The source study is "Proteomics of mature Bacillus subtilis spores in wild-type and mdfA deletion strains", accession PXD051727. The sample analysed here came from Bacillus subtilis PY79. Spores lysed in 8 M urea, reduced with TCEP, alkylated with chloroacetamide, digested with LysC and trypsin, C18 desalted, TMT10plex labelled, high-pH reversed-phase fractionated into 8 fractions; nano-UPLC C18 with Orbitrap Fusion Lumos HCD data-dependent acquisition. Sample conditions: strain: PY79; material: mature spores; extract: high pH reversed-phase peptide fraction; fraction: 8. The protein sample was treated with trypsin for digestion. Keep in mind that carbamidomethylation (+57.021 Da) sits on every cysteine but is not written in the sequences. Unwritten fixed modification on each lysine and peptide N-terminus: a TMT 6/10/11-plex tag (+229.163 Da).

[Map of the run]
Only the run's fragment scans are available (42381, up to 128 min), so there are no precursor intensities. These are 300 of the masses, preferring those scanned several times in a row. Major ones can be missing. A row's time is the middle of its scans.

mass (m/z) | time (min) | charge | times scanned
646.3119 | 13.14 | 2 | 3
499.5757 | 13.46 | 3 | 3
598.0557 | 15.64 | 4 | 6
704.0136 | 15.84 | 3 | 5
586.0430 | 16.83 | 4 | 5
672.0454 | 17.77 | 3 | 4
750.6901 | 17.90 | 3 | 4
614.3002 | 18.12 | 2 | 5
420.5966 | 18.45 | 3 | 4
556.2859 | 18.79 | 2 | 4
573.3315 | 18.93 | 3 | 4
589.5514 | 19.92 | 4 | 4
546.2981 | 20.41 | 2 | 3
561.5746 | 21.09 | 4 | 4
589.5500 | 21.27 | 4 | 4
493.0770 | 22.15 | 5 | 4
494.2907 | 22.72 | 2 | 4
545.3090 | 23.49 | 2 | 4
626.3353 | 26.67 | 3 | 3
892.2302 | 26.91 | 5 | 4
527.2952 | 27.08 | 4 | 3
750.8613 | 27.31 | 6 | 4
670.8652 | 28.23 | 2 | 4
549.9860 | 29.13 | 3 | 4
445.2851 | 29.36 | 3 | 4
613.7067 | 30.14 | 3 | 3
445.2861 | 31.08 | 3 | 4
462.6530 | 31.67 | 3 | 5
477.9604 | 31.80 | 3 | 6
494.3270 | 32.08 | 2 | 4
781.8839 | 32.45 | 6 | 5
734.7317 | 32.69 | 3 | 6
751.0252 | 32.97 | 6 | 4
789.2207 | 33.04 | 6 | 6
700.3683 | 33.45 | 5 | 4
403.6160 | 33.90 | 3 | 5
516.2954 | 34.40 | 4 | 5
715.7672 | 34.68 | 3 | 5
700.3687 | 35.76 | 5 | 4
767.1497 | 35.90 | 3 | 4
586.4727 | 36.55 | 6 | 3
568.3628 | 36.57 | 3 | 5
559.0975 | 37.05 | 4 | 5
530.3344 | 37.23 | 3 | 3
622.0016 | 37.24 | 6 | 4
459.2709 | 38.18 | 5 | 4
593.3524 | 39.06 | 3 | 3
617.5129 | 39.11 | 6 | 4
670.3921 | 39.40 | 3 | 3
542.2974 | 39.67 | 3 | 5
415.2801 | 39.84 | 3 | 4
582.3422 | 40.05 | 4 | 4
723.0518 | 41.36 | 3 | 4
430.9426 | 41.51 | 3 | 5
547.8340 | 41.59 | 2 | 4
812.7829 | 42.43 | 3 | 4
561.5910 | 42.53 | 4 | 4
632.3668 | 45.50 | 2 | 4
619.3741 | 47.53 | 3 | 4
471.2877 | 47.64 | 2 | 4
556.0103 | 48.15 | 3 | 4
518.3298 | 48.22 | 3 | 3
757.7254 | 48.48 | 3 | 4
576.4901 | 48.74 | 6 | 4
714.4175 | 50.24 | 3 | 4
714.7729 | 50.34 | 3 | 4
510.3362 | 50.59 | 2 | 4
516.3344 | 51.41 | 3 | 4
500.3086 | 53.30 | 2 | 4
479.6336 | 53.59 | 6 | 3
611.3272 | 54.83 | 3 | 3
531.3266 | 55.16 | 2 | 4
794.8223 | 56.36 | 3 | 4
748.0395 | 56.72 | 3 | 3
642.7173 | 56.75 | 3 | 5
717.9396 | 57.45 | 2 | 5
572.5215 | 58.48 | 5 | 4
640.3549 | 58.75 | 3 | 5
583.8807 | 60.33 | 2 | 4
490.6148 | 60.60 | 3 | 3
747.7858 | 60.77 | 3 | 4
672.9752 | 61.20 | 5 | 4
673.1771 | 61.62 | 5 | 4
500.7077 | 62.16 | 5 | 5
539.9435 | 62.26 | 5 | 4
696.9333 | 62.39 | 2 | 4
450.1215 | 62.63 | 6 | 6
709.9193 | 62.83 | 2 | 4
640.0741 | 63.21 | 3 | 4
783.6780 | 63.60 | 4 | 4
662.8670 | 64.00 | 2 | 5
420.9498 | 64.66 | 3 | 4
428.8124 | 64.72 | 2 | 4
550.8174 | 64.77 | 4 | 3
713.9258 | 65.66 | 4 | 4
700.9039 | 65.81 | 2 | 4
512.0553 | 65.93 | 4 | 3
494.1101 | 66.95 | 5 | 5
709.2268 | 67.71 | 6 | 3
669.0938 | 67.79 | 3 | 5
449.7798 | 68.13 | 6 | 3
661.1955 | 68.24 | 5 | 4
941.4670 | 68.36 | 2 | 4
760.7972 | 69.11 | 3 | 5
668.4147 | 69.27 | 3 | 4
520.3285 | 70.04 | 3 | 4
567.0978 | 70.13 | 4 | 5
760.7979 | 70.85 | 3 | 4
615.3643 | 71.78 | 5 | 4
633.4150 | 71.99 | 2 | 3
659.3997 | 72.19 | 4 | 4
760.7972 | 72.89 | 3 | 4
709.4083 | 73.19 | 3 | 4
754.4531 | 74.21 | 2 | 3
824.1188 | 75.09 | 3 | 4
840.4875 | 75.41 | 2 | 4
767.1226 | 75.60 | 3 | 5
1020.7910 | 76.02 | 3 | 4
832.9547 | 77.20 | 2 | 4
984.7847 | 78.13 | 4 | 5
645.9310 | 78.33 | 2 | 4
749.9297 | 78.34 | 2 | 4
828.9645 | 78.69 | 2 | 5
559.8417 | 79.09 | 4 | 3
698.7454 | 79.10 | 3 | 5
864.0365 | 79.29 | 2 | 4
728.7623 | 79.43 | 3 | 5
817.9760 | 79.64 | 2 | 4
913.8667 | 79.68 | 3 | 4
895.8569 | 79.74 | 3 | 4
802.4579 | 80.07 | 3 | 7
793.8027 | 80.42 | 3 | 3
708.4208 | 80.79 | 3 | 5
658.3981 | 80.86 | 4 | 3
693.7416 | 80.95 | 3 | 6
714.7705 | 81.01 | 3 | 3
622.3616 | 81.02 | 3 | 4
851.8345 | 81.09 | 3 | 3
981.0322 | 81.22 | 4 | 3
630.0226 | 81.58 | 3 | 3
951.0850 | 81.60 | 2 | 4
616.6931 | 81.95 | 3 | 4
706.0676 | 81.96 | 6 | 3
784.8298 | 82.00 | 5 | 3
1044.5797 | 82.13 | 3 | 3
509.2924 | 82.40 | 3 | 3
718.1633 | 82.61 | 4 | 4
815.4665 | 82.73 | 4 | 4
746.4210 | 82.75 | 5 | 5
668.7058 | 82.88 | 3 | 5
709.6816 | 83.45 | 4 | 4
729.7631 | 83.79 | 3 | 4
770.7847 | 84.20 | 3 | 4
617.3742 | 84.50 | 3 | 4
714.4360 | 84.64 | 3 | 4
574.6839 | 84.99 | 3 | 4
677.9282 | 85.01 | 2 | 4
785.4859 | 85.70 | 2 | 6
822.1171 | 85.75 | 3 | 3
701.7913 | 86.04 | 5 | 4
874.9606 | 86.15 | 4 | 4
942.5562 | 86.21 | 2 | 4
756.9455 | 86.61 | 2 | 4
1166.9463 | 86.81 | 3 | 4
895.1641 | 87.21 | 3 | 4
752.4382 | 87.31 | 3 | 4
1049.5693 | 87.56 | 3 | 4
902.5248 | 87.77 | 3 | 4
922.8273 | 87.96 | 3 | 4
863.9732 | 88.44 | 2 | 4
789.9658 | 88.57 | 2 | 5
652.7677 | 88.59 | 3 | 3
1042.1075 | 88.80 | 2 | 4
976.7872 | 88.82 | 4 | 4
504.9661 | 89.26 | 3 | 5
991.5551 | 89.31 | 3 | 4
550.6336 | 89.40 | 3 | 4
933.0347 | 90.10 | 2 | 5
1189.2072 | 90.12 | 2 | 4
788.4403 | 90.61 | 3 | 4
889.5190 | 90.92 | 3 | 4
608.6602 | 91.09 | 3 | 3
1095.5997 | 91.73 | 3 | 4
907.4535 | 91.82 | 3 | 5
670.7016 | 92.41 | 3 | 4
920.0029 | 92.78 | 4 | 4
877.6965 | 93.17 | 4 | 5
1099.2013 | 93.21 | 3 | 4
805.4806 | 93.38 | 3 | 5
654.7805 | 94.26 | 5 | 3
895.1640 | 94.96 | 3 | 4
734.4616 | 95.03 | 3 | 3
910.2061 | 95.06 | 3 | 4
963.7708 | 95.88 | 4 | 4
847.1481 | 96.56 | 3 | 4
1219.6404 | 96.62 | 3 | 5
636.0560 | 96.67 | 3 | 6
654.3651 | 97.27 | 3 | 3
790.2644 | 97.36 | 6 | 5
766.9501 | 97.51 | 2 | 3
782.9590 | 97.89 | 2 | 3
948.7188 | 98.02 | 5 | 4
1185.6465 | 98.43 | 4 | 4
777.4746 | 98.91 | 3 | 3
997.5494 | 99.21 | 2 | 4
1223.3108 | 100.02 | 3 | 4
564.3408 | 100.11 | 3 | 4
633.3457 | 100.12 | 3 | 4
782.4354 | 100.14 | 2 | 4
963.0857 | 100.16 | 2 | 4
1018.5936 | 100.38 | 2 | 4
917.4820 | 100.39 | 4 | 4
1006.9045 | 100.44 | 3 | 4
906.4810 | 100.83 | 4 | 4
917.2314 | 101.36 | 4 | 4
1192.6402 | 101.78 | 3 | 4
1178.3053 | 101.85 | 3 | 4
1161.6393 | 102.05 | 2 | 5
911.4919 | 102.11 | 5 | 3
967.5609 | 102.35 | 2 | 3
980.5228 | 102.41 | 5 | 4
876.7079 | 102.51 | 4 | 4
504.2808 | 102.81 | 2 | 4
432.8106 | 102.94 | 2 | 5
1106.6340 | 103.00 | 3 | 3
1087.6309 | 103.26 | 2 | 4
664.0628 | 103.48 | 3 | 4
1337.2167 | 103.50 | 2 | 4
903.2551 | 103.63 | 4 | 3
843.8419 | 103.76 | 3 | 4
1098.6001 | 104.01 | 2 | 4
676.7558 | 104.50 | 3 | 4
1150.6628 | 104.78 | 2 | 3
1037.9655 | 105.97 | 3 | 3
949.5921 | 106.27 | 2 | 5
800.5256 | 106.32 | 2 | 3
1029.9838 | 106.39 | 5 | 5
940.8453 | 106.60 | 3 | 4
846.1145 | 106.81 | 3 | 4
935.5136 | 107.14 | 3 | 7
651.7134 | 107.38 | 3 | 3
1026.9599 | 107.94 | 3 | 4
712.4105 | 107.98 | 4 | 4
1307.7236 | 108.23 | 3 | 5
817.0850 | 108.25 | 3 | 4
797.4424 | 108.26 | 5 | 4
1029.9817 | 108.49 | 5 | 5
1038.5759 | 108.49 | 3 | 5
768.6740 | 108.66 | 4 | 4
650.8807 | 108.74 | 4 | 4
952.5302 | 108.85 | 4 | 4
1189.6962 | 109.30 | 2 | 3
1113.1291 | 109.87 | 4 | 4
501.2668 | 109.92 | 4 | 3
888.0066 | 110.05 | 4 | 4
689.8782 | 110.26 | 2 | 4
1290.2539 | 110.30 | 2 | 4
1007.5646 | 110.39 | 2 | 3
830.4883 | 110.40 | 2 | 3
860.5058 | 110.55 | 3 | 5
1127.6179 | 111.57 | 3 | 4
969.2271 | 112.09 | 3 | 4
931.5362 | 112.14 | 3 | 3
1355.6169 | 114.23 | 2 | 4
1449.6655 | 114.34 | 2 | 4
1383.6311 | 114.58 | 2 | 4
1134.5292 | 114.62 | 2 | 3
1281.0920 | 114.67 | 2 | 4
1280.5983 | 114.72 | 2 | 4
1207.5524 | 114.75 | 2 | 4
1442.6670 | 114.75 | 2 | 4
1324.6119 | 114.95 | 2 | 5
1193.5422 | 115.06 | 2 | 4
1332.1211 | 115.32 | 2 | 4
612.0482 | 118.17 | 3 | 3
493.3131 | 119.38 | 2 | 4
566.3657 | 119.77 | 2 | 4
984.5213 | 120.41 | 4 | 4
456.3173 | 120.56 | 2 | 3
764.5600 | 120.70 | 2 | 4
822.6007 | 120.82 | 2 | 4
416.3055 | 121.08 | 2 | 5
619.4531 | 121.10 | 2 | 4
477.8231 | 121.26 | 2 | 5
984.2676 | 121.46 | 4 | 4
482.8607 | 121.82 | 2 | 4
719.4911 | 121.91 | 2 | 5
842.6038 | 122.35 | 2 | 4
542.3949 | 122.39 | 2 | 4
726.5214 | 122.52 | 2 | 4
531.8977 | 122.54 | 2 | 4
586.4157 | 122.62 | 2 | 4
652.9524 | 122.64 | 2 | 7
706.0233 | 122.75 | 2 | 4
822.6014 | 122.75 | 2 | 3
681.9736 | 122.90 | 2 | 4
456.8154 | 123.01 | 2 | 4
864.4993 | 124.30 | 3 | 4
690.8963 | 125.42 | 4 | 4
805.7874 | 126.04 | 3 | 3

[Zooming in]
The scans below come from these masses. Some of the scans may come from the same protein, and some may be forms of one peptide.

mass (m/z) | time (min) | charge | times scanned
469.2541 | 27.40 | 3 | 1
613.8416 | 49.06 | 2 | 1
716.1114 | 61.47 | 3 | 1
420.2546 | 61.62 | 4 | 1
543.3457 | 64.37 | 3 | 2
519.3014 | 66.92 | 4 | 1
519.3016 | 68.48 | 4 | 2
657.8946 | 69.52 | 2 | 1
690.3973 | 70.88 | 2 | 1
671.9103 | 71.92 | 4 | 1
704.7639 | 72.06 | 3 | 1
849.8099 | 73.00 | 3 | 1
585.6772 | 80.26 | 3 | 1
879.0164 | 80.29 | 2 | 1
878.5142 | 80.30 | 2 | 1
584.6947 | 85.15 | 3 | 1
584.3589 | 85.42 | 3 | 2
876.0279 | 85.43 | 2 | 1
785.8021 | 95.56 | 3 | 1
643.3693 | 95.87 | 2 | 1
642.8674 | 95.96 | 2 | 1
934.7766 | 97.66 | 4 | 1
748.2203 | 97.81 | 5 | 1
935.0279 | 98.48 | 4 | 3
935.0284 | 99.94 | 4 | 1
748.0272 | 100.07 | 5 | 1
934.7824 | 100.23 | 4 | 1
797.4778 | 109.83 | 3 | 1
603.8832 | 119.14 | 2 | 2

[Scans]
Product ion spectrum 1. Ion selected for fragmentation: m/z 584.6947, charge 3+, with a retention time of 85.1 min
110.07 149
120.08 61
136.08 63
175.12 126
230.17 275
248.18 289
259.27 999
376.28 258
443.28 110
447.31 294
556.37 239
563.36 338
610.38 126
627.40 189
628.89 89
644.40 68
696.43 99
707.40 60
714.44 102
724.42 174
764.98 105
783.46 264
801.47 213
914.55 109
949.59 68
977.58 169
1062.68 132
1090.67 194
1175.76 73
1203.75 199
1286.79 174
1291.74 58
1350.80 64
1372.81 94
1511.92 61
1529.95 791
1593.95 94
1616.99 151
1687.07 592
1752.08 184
Marked peaks: 136.08: Y immonium, 230.17: cleaved tag, 376.28: y1, 443.28: b2, 447.31: y2, 556.37: b3, 610.38: y3, 627.40: b4, 696.43: b5-H2O, 707.40: y4-NH3, 714.44: b5, 724.42: y4, 783.46: b6-H2O, 801.47: b6, 914.55: b7, 1291.74: y10-NH3
Assignment: VNIASSLLNYAK at M+1
Posterior probability: 90%
Protein: Transcriptional regulator MraZ (mraZ, P55343)

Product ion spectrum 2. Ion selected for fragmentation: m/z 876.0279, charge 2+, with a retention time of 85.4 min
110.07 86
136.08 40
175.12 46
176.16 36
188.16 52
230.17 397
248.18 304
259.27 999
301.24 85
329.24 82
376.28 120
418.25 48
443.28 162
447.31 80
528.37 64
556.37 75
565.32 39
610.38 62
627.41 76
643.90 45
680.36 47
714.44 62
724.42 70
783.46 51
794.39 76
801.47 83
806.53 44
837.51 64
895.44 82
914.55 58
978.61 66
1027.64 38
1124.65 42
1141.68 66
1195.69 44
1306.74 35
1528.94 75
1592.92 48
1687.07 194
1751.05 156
Marked peaks: 136.08: Y immonium, 230.17: cleaved tag, 301.24: a1, 329.24: b1, 376.28: y1, 443.28: b2, 447.31: y2, 528.37: a3, 556.37: b3, 610.38: y3, 627.41: b4, 714.44: b5, 724.42: y4, 783.46: b6-H2O, 801.47: b6, 837.51: y5, 914.55: b7, 1027.64: b8, 1124.65: y8, 1141.68: b9, 1195.69: y9, 1751.05: p
Assignment: VNIASSLLNYAK
Posterior probability: 99%
Protein: Transcriptional regulator MraZ (mraZ, P55343)

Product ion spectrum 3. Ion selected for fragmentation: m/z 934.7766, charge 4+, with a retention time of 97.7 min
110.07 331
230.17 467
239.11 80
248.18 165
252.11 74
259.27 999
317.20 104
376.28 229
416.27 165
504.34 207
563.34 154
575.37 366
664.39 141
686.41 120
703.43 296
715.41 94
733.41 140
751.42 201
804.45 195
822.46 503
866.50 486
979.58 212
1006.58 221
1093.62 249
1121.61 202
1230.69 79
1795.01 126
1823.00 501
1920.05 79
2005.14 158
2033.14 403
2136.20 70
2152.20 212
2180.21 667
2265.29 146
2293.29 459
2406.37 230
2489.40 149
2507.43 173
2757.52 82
Marked peaks: 110.07: H immonium, 230.17: cleaved tag, 239.11: internal TH, 252.11: internal HN, 317.20: b1, 376.28: y1, 416.27: b2, 504.34: y2, 563.34: b3, 575.37: y3, 664.39: b4, 686.41: y4-NH3, 703.43: y4, 733.41: b5-H2O, 751.42: b5, 804.45: b6-H2O, 822.46: b6, 866.50: y5, 979.58: y6, 1006.58: b8, 1093.62: y7, 1230.69: y8, 2489.40: b19-NH3, 2757.52: b21
Assignment: SVFTSALANETNKPIFLITHNLYQAQK
Posterior probability: 90%
Protein: Transcription-repair-coupling factor (mfd, P37474)

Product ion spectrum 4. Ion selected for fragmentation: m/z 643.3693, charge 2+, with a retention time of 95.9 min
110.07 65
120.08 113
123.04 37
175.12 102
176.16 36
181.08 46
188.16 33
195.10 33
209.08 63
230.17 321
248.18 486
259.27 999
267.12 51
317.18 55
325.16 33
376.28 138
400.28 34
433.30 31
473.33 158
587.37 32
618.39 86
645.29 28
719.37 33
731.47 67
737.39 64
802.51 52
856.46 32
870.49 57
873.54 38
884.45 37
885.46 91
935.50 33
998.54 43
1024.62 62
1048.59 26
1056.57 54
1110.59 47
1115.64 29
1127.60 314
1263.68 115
Marked peaks: 120.08: F immonium, 175.12: y1, 230.17: cleaved tag, 719.37: b4-H2O, 737.39: b4, 856.46: a5, 884.45: b5, 885.46: b5 isotope
Assignment: WFSSFILR at M+1
Posterior probability: 65%
Protein: Inosose dehydratase (iolE, P42416), if the peptide is right

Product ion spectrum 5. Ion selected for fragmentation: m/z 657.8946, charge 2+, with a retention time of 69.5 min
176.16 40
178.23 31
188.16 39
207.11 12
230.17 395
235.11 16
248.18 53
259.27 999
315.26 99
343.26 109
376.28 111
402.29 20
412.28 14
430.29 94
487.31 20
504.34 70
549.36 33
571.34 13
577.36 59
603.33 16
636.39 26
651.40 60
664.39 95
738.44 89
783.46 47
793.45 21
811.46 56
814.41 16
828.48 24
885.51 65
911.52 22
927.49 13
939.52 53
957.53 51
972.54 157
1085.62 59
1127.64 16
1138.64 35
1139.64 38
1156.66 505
Marked peaks: 230.17: cleaved tag, 315.26: a1, 343.26: b1, 376.28: y1, 402.29: a2, 412.28: b2-H2O, 430.29: b2, 487.31: y2-NH3, 504.34: y2, 549.36: a3, 577.36: b3, 636.39: a4, 651.40: y3, 664.39: b4, 738.44: y4, 783.46: a5, 793.45: b5-H2O, 811.46: b5, 885.51: y5, 911.52: a6, 939.52: b6, 972.54: y6
Assignment: LSFSFQK
Posterior probability: 99%
Protein: Transcription-repair-coupling factor (mfd, P37474)

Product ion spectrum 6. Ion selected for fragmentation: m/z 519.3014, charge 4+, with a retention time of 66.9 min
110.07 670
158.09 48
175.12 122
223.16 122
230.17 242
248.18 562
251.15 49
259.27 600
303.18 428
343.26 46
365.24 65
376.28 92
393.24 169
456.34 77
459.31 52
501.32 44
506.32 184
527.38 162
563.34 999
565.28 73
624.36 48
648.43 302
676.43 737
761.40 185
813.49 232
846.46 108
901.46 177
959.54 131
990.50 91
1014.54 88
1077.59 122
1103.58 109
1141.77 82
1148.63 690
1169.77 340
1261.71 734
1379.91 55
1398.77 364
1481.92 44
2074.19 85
Marked peaks: 110.07: H immonium, 230.17: cleaved tag, 365.24: a1, 376.28: y1, 393.24: b1, 506.32: b2, 563.34: b3, 648.43: a4, 676.43: b4, 813.49: y5, 1398.77: y10, 2074.19: p
Assignment: YLGIETLEINGIH(ox)K
Posterior probability: 60%
Protein: Transcription-repair-coupling factor (mfd, P37474), if the peptide is right

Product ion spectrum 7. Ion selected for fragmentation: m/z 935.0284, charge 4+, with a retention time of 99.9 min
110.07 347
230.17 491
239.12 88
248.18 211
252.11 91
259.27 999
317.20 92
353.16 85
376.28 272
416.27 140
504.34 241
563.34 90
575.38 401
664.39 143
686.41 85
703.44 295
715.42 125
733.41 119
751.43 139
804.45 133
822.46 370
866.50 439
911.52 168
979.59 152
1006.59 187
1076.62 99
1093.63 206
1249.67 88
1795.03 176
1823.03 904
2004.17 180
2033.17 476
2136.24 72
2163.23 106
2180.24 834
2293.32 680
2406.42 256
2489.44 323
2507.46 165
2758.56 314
Marked peaks: 110.07: H immonium, 230.17: cleaved tag, 239.12: internal TH, 252.11: internal HN, 317.20: b1, 353.16: internal THN, 376.28: y1, 416.27: b2, 504.34: y2, 563.34: b3, 575.38: y3, 664.39: b4, 686.41: y4-NH3, 703.44: y4, 733.41: b5-H2O, 751.43: b5, 804.45: b6-H2O, 822.46: b6, 866.50: y5, 911.52: b13^2, 979.59: y6, 1006.59: b8, 1093.63: y7, 1249.67: b10, 2489.44: b19-NH3
Assignment: SVFTSALANETNKPIFLITHNLYQAQK at M+1
Posterior probability: 60%
Could also be: SVFTSALANETN(deam)KPIFLITHNLYQAQK - 10%
Protein: Transcription-repair-coupling factor (mfd, P37474), if the peptide is right

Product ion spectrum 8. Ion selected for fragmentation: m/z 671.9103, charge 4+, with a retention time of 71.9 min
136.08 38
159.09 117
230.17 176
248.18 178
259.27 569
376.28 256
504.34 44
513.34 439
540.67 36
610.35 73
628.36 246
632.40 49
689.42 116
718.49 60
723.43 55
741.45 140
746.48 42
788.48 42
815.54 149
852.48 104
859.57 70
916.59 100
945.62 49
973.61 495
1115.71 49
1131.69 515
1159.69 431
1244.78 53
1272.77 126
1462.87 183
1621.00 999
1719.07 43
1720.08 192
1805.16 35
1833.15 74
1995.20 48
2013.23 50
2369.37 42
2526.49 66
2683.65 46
Marked peaks: 136.08: Y immonium, 230.17: cleaved tag, 376.28: y1, 504.34: y2, 632.40: y4, 689.42: y5, 815.54: b3, 852.48: y6, 1621.00: b8, 1720.08: b9, 1805.16: a10, 1833.15: b10
Assignment: KIDVSKFDVIYGGAQK
Posterior probability: 99%
Protein: Phosphoserine aminotransferase (serC, P80862)

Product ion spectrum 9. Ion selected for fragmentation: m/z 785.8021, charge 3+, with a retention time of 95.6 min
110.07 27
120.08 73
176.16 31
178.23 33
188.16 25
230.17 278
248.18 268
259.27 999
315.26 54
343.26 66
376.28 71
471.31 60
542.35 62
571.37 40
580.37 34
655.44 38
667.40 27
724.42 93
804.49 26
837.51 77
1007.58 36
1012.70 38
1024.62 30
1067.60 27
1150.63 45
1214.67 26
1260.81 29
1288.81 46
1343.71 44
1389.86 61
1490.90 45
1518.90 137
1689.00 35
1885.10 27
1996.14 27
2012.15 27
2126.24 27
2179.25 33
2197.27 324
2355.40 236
Marked peaks: 120.08: F immonium, 230.17: cleaved tag, 315.26: a1, 343.26: b1, 376.28: y1, 471.31: b2, 542.35: b3, 571.37: b6^2, 580.37: y3, 655.44: b4, 667.40: y4, 724.42: y5, 837.51: y6, 1012.70: b5, 1067.60: y8, 1214.67: y9, 1260.81: a7, 1288.81: b7, 1343.71: y10, 1389.86: b8, 1490.90: a9, 1518.90: b9, 1689.00: b11, 1885.10: y13, 1996.14: y14-NH3, 2355.40: p
Assignment: LQAIKEFTELGSGFK
Posterior probability: 99%
Protein: Transcription-repair-coupling factor (mfd, P37474)

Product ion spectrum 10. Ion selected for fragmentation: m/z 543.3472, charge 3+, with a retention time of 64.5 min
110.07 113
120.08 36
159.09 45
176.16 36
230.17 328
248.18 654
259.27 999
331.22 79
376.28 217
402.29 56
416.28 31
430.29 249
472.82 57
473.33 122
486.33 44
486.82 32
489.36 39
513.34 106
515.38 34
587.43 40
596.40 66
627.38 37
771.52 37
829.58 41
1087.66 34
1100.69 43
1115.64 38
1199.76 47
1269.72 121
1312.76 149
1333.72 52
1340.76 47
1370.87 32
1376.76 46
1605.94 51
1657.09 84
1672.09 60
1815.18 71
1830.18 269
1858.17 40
Marked peaks: none
Assignment: not identified

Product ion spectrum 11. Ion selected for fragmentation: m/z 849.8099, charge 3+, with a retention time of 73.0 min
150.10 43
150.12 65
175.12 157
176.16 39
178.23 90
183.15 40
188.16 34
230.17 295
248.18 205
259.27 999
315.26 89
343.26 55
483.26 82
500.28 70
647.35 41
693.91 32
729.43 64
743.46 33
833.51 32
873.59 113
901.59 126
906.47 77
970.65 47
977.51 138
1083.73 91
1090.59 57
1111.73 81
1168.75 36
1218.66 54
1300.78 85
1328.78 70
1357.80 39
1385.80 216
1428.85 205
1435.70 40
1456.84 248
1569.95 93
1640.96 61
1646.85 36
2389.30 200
Marked peaks: 175.12: y1, 230.17: cleaved tag, 315.26: a1, 343.26: b1, 483.26: y4-NH3, 500.28: y4, 647.35: y5, 873.59: a4, 901.59: b4, 906.47: y8, 977.51: y9, 1083.73: a6, 1090.59: y10, 1111.73: b6, 1168.75: b7, 1218.66: y12, 1300.78: a8, 1328.78: b8, 1357.80: a9, 1385.80: b9, 1428.85: a10, 1435.70: y14, 1456.84: b10, 1640.96: b12
Assignment: INKSPLGCGALAGTTFPIDR at M+1
Posterior probability: 99%
Protein: Argininosuccinate lyase (argH, O34858)

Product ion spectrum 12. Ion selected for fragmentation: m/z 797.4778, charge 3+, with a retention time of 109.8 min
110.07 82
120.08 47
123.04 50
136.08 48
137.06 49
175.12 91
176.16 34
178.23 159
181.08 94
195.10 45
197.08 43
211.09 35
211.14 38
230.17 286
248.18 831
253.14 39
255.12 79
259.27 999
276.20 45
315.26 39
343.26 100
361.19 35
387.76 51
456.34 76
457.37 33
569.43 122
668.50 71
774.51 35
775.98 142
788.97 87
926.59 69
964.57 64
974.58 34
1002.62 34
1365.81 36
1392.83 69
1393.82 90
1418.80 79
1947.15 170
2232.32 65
Marked peaks: 136.08: Y immonium, 175.12: y1, 230.17: cleaved tag, 315.26: a1, 343.26: b1, 387.76: y4^2, 456.34: b2, 569.43: b3, 668.50: b4, 774.51: y4, 926.59: b7, 1002.62: y6, 1365.81: y9
Assignment: LLLVSGNVTYVIDKLER
Posterior probability: 90%
Protein: Uncharacterized HTH-type transcriptional regulator YkoM (ykoM, O34949)

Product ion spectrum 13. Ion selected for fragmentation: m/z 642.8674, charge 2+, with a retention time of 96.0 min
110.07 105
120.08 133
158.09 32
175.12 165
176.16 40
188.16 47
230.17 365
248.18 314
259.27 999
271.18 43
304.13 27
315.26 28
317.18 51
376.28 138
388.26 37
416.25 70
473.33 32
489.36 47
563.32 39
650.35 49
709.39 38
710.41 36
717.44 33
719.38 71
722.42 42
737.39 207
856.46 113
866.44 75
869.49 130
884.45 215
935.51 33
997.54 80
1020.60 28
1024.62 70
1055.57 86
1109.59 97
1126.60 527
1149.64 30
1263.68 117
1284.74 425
Marked peaks: 120.08: F immonium, 158.09: y1-NH3, 175.12: y1, 230.17: cleaved tag, 271.18: y2-NH3, 388.26: a1, 416.25: b1, 563.32: b2, 650.35: b3, 709.39: a4, 719.38: b4-H2O, 722.42: y6, 737.39: b4, 856.46: a5, 866.44: b5-H2O, 869.49: y7, 884.45: b5, 997.54: b6, 1284.74: p
Assignment: WFSSFILR
Posterior probability: 99%
Protein: Inosose dehydratase (iolE, P42416)

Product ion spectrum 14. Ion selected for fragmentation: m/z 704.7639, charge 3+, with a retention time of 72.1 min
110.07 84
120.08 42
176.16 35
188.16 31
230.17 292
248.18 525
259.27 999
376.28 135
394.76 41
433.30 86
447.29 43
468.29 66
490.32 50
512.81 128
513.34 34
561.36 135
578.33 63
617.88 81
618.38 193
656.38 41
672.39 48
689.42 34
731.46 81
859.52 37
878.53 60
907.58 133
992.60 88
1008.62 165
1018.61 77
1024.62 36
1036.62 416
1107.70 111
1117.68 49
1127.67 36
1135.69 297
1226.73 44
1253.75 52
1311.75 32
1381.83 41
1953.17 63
Marked peaks: 120.08: F immonium, 230.17: cleaved tag, 376.28: y1, 394.76: b3^2, 468.29: b4^2, 490.32: y2, 561.36: y3, 617.88: b7^2, 618.38: y4, 731.46: y5, 878.53: y6, 1008.62: a5, 1018.61: b5-H2O, 1036.62: b5, 1107.70: a6, 1117.68: b6-H2O, 1135.69: b6, 1381.83: b8
Assignment: KSNFTVVFLGANK
Posterior probability: 99%
Protein: Transcription-repair-coupling factor (mfd, P37474)

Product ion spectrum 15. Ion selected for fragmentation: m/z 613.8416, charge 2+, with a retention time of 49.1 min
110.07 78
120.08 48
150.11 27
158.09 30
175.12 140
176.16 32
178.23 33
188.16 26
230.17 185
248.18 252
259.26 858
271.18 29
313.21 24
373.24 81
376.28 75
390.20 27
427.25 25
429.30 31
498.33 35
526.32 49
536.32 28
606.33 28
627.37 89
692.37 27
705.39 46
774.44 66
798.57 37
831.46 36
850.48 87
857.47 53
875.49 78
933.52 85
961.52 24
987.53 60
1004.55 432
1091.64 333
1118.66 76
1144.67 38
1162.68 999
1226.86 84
Marked peaks: 120.08: F immonium, 158.09: y1-NH3, 175.12: y1, 230.17: cleaved tag, 271.18: y2-NH3, 427.25: b2-CH4SO, 526.32: b3-CH4SO, 536.32: y4, 627.37: b4-CH4SO, 774.44: b5-CH4SO, 850.48: y7, 875.49: b6-CH4SO
Assignment: M(ox)NVTFTLR
Posterior probability: 90%
Protein: Phosphoserine aminotransferase (serC, P80862)

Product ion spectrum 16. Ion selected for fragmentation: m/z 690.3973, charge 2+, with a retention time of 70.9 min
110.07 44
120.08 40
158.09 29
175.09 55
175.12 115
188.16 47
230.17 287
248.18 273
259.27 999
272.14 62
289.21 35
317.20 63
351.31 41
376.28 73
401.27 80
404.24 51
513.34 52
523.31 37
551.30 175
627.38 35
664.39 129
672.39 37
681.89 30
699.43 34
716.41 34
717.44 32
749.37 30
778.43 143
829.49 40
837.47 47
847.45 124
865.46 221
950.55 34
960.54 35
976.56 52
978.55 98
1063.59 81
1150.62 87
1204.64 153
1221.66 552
Marked peaks: 120.08: F immonium, 158.09: y1-NH3, 175.12: y1, 230.17: cleaved tag, 272.14: y2-NH3, 289.21: a1, 317.20: b1, 404.24: b2, 523.31: a3, 551.30: b3, 664.39: b4, 681.89: p-NH3^2, 716.41: y6, 778.43: b5, 829.49: y7, 837.47: a6, 847.45: b6-H2O, 865.46: b6, 950.55: a7, 960.54: b7-H2O, 976.56: y8, 978.55: b7, 1063.59: y9
Assignment: SSFINSLINR
Posterior probability: 99%
Protein: Probable GTP-binding protein EngB (engB, P38424)

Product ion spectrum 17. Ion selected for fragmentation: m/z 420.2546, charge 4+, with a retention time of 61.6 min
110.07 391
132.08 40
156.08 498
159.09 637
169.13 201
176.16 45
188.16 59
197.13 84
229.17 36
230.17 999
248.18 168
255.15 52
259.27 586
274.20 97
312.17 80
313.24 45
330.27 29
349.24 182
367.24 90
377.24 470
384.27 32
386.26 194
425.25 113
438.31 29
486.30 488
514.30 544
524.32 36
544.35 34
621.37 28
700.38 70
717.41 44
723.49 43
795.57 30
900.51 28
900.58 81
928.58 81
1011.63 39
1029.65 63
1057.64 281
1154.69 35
Marked peaks: 110.07: H immonium, 156.08: y1, 159.09: W immonium, 169.13: internal PV-CO, 197.13: internal PV, 230.17: cleaved tag, 255.15: y2, 312.17: y3, 349.24: a1, 367.24: internal PVLG, 377.24: b1, 425.25: y4, 486.30: a2, 514.30: b2, 524.32: y5, 544.35: internal WK, 621.37: y6, 700.38: b3, 1029.65: a4, 1057.64: b4, 1154.69: b5
Assignment: FHWKPVLGVH
Posterior probability: 99%
Protein: Catalase-2 (katE, P42234)

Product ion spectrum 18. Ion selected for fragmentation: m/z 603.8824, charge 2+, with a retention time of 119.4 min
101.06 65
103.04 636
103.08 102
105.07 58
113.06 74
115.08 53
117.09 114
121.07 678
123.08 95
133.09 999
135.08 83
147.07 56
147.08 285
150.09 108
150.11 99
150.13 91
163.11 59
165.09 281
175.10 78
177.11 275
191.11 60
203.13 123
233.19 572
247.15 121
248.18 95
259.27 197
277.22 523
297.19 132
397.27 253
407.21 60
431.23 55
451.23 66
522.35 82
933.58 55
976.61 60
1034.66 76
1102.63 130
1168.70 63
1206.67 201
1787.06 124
Marked peaks: none
Assignment: unassigned

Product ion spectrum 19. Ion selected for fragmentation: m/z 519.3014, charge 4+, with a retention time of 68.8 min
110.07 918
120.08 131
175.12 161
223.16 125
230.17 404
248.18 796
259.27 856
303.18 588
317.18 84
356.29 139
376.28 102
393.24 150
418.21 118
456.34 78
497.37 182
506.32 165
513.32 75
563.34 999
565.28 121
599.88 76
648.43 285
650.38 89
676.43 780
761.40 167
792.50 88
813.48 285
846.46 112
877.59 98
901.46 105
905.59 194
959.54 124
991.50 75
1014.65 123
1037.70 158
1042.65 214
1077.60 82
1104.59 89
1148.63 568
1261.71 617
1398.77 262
Marked peaks: 110.07: H immonium, 230.17: cleaved tag, 376.28: y1, 393.24: b1, 506.32: b2, 563.34: b3, 648.43: a4, 676.43: b4, 813.48: y5, 1398.77: y10
Assignment: YLGIETLEINGIH(ox)K
Posterior probability: 55%
Protein: Transcription-repair-coupling factor (mfd, P37474), if the peptide is right

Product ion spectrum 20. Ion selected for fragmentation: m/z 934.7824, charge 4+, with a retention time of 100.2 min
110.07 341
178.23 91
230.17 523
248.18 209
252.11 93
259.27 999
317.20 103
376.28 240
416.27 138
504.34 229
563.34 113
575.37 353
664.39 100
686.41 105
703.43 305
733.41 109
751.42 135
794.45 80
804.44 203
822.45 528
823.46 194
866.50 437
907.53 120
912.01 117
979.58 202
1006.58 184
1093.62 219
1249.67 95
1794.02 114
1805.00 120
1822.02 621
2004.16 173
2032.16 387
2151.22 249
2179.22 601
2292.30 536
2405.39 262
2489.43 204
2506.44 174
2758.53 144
The same precursor as scan 3, but 3 min later. The peaks in common include that scan's b8, y1, y2, y3, y4, y5, y6 and y7.
Marked peaks: 110.07: H immonium, 230.17: cleaved tag, 252.11: internal HN, 317.20: b1, 376.28: y1, 416.27: b2, 504.34: y2, 563.34: b3, 575.37: y3, 664.39: b4, 686.41: y4-NH3, 703.43: y4, 733.41: b5-H2O, 751.42: b5, 804.44: b6-H2O, 866.50: y5, 979.58: y6, 1006.58: b8, 1093.62: y7, 1249.67: b10, 1794.02: a13, 1805.00: b13-NH3, 1822.02: b13, 2004.16: a15, 2032.16: b15, 2179.22: b16, 2292.30: b17, 2405.39: b18, 2489.43: b19-NH3, 2506.44: b19
Assignment: SVFTSALANETNKPIFLITHNLYQAQK
Posterior probability: 99%
Protein: Transcription-repair-coupling factor (mfd, P37474)

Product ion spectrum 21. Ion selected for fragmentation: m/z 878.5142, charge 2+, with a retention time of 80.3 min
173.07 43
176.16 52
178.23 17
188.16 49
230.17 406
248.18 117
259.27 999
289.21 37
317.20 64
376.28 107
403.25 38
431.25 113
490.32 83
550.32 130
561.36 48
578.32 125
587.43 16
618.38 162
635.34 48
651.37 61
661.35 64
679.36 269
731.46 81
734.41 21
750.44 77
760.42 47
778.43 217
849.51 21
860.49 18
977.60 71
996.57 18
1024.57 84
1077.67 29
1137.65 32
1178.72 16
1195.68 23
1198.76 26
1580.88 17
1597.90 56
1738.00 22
Marked peaks: 230.17: cleaved tag, 289.21: a1, 317.20: b1, 376.28: y1, 403.25: a2, 431.25: b2, 490.32: y2, 550.32: a3, 561.36: y3, 578.32: b3, 618.38: y4, 651.37: a4, 661.35: b4-H2O, 679.36: b4, 731.46: y5, 750.44: a5, 760.42: b5-H2O, 778.43: b5, 977.60: y7, 996.57: a7, 1024.57: b7, 1137.65: b8
Assignment: SNFTVVFLGANK at M+1
Posterior probability: 99%
Protein: Transcription-repair-coupling factor (mfd, P37474)

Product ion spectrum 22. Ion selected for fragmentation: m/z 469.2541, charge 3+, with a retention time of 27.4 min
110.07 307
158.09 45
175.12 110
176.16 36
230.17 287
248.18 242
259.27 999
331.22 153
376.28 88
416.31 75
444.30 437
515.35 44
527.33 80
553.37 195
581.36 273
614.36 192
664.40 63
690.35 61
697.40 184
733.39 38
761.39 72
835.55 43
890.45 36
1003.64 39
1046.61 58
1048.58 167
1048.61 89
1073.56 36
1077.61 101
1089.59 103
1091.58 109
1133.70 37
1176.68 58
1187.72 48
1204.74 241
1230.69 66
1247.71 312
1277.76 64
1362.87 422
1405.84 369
Marked peaks: 110.07: H immonium, 158.09: y1-NH3, 175.12: y1, 230.17: cleaved tag, 331.22: b1, 416.31: a2, 444.30: b2, 527.33: y5-CH4SO, 553.37: a3, 581.36: b3, 614.36: y6-CH4SO, 664.40: b4-CH4SO
Assignment: TLHM(ox)SM(ox)LGVR
Posterior probability: 90%
Protein: Transcription-repair-coupling factor (mfd, P37474)

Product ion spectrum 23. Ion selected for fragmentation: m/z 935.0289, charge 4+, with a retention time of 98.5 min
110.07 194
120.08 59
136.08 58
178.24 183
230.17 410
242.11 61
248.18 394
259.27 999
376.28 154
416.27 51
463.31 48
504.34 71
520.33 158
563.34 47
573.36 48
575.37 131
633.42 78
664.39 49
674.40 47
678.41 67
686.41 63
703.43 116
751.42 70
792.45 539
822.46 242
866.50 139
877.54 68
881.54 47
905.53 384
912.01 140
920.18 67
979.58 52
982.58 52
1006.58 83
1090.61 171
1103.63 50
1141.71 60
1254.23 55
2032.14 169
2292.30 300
Marked peaks: 110.07: H immonium, 120.08: F immonium, 136.08: Y immonium, 230.17: cleaved tag, 376.28: y1, 416.27: b2, 504.34: y2, 563.34: b3, 575.37: y3, 664.39: b4, 686.41: y4-NH3, 703.43: y4, 751.42: b5, 822.46: b6, 866.50: y5, 912.01: b13^2, 920.18: b21^3, 979.58: y6, 1006.58: b8, 1090.61: b16^2, 1254.23: b19^2
Assignment: SVFTSALANETN(deam)KPIFLITHNLYQAQK
Posterior probability: 50%
Could also be: SVFTSALAN(deam)ETNKPIFLITHNLYQAQK - 45%
Protein: Transcription-repair-coupling factor (mfd, P37474)

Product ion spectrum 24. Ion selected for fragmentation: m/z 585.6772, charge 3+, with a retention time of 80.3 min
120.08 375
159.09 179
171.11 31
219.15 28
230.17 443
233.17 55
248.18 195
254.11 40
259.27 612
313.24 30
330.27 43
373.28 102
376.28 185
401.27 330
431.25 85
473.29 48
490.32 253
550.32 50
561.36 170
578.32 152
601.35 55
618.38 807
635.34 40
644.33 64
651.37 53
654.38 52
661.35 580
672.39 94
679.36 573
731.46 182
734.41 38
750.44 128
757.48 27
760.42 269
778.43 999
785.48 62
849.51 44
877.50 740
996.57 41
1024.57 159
Relative to scan 14, the neutral mass is about 357.26 Da lighter. Recurring here: that scan's y1, y2, y3, y4 and y5. Shifted by that mass: scan 14's b5 to 679.36 (b4 here), b6 to 778.43 (b5 here), b8 to 1024.57 (b7 here).
Marked peaks: 120.08: F immonium, 171.11: internal LG, 230.17: cleaved tag, 376.28: y1, 431.25: b2, 473.29: y2-NH3, 490.32: y2, 550.32: a3, 561.36: y3, 578.32: b3, 601.35: y4-NH3, 618.38: y4, 651.37: a4, 654.38: y10-NH3^2, 661.35: b4-H2O, 679.36: b4, 731.46: y5, 750.44: a5, 760.42: b5-H2O, 778.43: b5, 849.51: a6, 877.50: b6, 996.57: a7, 1024.57: b7
Assignment: SNFTVVFLGANK
Posterior probability: 99%
Protein: Transcription-repair-coupling factor (mfd, P37474)

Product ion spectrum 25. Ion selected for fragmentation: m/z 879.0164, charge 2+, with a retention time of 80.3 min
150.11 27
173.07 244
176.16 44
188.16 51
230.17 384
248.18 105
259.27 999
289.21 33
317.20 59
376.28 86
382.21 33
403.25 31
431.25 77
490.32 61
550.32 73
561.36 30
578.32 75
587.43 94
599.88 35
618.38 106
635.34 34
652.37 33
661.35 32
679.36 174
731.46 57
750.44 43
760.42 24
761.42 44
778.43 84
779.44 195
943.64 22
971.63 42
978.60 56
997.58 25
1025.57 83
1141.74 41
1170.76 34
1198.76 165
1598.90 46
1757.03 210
Marked peaks: 230.17: cleaved tag, 289.21: a1, 317.20: b1, 376.28: y1, 403.25: a2, 431.25: b2, 490.32: y2, 550.32: a3, 561.36: y3, 578.32: b3, 618.38: y4, 661.35: b4-H2O, 679.36: b4, 731.46: y5, 750.44: a5, 760.42: b5-H2O, 761.42: b5-H2O isotope, 778.43: b5, 779.44: b5 isotope
Assignment: SNFTVVFLGANK at M+2
Posterior probability: 99%
Protein: Transcription-repair-coupling factor (mfd, P37474)

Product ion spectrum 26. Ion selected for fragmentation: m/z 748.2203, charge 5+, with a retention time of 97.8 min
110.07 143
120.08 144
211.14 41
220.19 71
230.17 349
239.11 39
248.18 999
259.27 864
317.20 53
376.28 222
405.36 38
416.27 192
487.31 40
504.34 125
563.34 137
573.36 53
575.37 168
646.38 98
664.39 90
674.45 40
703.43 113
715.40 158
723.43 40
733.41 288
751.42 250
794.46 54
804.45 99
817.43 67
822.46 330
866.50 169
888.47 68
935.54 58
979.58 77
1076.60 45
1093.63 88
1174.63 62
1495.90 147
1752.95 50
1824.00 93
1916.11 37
Marked peaks: 110.07: H immonium, 120.08: F immonium, 211.14: internal PI, 230.17: cleaved tag, 239.11: internal TH, 317.20: b1, 376.28: y1, 416.27: b2, 487.31: y2-NH3, 504.34: y2, 563.34: b3, 575.37: y3, 646.38: b4-H2O, 664.39: b4, 703.43: y4, 723.43: a5, 733.41: b5-H2O, 751.42: b5, 794.46: a6, 804.45: b6-H2O, 822.46: b6, 866.50: y5, 935.54: b7, 979.58: y6, 1076.60: y7-NH3, 1093.63: y7
Assignment: SVFTSALANETN(deam)KPIFLITHNLYQAQK
Posterior probability: 40%
Could also be: SVFTSALAN(deam)ETNKPIFLITHNLYQAQK - 40%; SVFTSALANETNKPIFLITHNLYQAQK at M+1 - 10%
Protein: Transcription-repair-coupling factor (mfd, P37474)

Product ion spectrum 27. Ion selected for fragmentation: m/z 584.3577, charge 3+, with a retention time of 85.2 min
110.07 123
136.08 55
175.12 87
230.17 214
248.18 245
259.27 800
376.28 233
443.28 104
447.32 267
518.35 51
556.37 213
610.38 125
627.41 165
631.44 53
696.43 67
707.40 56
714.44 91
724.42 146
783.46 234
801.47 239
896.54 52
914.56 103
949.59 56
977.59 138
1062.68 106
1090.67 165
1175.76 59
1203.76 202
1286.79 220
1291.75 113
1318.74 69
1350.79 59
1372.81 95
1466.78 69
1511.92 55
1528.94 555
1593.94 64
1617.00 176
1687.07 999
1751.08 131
Same neutral mass as scan 2, at another charge and at about the same time. Recurring here: scan 2's b4, b5, b6, b7, y1, y2, y3 and y4.
Marked peaks: 136.08: Y immonium, 230.17: cleaved tag, 376.28: y1, 443.28: b2, 447.32: y2, 556.37: b3, 610.38: y3, 627.41: b4, 696.43: b5-H2O, 707.40: y4-NH3, 714.44: b5, 724.42: y4, 783.46: b6-H2O, 801.47: b6, 896.54: b7-H2O, 914.56: b7, 1291.75: y10-NH3
Assignment: VNIASSLLNYAK
Posterior probability: 90%
Protein: Transcriptional regulator MraZ (mraZ, P55343)
Likely also present: FKENLLM(ox)LIR, charge 3, m/z 584.36; its peaks: 175.12: y1, 977.59: b4, 1090.67: b5, 1203.76: b6, 1350.79: b7

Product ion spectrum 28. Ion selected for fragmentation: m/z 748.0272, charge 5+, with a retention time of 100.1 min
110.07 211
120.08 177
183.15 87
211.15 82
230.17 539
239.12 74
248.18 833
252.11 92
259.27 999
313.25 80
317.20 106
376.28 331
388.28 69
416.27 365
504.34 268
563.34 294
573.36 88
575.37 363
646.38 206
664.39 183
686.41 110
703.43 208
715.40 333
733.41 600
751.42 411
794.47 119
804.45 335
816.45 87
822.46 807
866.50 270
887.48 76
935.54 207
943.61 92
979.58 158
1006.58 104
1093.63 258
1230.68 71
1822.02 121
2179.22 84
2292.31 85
Same neutral mass as scan 20, in a different charge state and at about the same time. Recurring here: scan 20's b17, y1, y2, y3, y4, y5, y6 and y7.
Marked peaks: 110.07: H immonium, 120.08: F immonium, 183.15: internal PI-CO, 211.15: internal PI, 230.17: cleaved tag, 239.12: internal TH, 252.11: internal HN, 317.20: b1, 376.28: y1, 388.28: a2, 416.27: b2, 504.34: y2, 563.34: b3, 573.36: internal TNK, 575.37: y3, 646.38: b4-H2O, 664.39: b4, 686.41: y4-NH3, 703.43: y4, 733.41: b5-H2O, 751.42: b5, 794.47: a6, 804.45: b6-H2O, 822.46: b6, 866.50: y5, 935.54: b7, 979.58: y6, 1006.58: b8, 1093.63: y7, 1230.68: y8, 1822.02: b13, 2179.22: b16, 2292.31: b17
Assignment: SVFTSALANETNKPIFLITHNLYQAQK
Posterior probability: 99%
Protein: Transcription-repair-coupling factor (mfd, P37474)

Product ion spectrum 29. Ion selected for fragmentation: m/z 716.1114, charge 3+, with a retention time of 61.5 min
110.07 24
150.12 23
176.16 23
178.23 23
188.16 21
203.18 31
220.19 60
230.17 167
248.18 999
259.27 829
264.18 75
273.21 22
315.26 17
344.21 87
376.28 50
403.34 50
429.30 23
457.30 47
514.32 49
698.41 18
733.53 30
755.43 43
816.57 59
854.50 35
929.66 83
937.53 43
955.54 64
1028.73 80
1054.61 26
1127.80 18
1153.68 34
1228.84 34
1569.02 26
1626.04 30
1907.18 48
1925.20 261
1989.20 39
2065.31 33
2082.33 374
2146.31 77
Marked peaks: 230.17: cleaved tag, 344.21: b1, 376.28: y1, 429.30: a2, 457.30: b2, 514.32: b3, 698.41: b5, 733.53: y2, 755.43: b6, 816.57: y3-CH4SO, 854.50: b7, 929.66: y4-CH4SO, 937.53: b8-H2O, 955.54: b8, 1028.73: y5-CH4SO, 1054.61: b9, 1127.80: y6-CH4SO, 1153.68: b10, 1228.84: y7-CH4SO, 1569.02: y11-CH4SO, 1626.04: y12-CH4SO
Assignment: NLGPSGVTVVIM(ox)KK
Posterior probability: 90%
Protein: Phosphoserine aminotransferase (serC, P80862)

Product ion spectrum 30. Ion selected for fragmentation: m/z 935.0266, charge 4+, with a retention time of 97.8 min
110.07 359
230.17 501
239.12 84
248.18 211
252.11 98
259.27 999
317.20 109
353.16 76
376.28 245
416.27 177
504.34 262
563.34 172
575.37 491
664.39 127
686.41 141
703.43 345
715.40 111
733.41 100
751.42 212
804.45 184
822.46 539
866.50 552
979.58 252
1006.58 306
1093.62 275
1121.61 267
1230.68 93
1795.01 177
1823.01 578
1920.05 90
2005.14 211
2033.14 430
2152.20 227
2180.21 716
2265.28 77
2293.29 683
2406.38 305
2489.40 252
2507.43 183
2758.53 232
Compared with scan 20, this peptide measures about 0.98 Da heavier. Recurring here: scan 20's b8, y1, y2, y3, y4, y5, y6 and y7. Moved by the same mass: that scan's b13 to 1823.01, b15 to 2033.14, b16 to 2180.21, b17 to 2293.29, b18 to 2406.38.
Marked peaks: 110.07: H immonium, 230.17: cleaved tag, 239.12: internal TH, 252.11: internal HN, 317.20: b1, 353.16: internal THN, 376.28: y1, 416.27: b2, 504.34: y2, 563.34: b3, 575.37: y3, 664.39: b4, 686.41: y4-NH3, 703.43: y4, 733.41: b5-H2O, 751.42: b5, 804.45: b6-H2O, 822.46: b6, 866.50: y5, 979.58: y6, 1006.58: b8, 1093.62: y7, 1121.61: b9, 1230.68: y8, 1795.01: a13, 1823.01: b13, 1920.05: b14, 2005.14: a15, 2033.14: b15, 2152.20: a16, 2180.21: b16, 2293.29: b17, 2406.38: b18, 2489.40: b19-H2O, 2507.43: b19, 2758.53: b21
Assignment: SVFTSALAN(deam)ETNKPIFLITHNLYQAQK
Posterior probability: 95%
Protein: Transcription-repair-coupling factor (mfd, P37474)

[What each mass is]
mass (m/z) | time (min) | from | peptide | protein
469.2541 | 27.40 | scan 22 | TLHM(ox)SM(ox)LGVR | mfd
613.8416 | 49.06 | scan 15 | M(ox)NVTFTLR | serC
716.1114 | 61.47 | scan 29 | NLGPSGVTVVIM(ox)KK | serC
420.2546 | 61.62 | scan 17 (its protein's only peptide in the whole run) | FHWKPVLGVH | katE (rests on one peptide)
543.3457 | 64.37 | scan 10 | no label | -
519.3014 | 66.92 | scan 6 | YLGIETLEINGIH(ox)K (uncertain) | mfd, if the peptide is right
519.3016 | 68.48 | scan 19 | YLGIETLEINGIH(ox)K (uncertain) | mfd, if the peptide is right
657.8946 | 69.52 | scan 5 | LSFSFQK | mfd
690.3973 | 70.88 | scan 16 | SSFINSLINR | engB
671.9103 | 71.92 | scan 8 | KIDVSKFDVIYGGAQK | serC
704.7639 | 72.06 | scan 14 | KSNFTVVFLGANK | mfd
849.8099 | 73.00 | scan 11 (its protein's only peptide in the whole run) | INKSPLGCGALAGTTFPIDR at M+1 | argH (rests on one peptide)
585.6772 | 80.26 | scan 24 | SNFTVVFLGANK | mfd
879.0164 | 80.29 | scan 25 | SNFTVVFLGANK at M+2 | mfd
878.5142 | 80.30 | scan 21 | SNFTVVFLGANK at M+1 | mfd
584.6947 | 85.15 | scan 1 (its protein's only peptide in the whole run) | VNIASSLLNYAK at M+1 | mraZ (rests on one peptide)
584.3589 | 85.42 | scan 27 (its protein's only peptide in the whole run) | VNIASSLLNYAK | mraZ (rests on one peptide)
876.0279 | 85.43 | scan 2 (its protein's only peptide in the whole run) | VNIASSLLNYAK | mraZ (rests on one peptide)
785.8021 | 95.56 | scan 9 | LQAIKEFTELGSGFK | mfd
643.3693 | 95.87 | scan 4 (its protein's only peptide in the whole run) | WFSSFILR at M+1 (uncertain) | iolE, if the peptide is right (rests on one peptide)
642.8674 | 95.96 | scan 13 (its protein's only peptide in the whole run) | WFSSFILR | iolE (rests on one peptide)
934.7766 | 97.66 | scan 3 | SVFTSALANETNKPIFLITHNLYQAQK | mfd
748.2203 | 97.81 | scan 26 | SVFTSALANETN(deam)KPIFLITHNLYQAQK (uncertain) | mfd
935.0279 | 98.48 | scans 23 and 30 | SVFTSALAN(deam)ETNKPIFLITHNLYQAQK | mfd
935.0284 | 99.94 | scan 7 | SVFTSALANETNKPIFLITHNLYQAQK at M+1 (uncertain) | mfd, if the peptide is right
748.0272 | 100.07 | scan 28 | SVFTSALANETNKPIFLITHNLYQAQK | mfd
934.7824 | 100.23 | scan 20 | SVFTSALANETNKPIFLITHNLYQAQK | mfd
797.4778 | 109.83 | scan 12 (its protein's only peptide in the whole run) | LLLVSGNVTYVIDKLER | ykoM (rests on one peptide)
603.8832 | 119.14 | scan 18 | no label | -

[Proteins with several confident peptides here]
- Scans 3, 5, 9, 14, 20, 21, 22, 23, 24, 25, 26, 28 and 30: 6 peptides of Transcription-repair-coupling factor (mfd, P37474). These scans cover residues 39-65, 345-351, 405-417, 785-794 and 953-967 of its 1177 residues. Scans 6, 7 and 19 may belong here too.
- Scans 8, 15 and 29: 3 peptides of Phosphoserine aminotransferase (serC, P80862). These scans cover residues 179-208 and 295-302 of its 359 residues.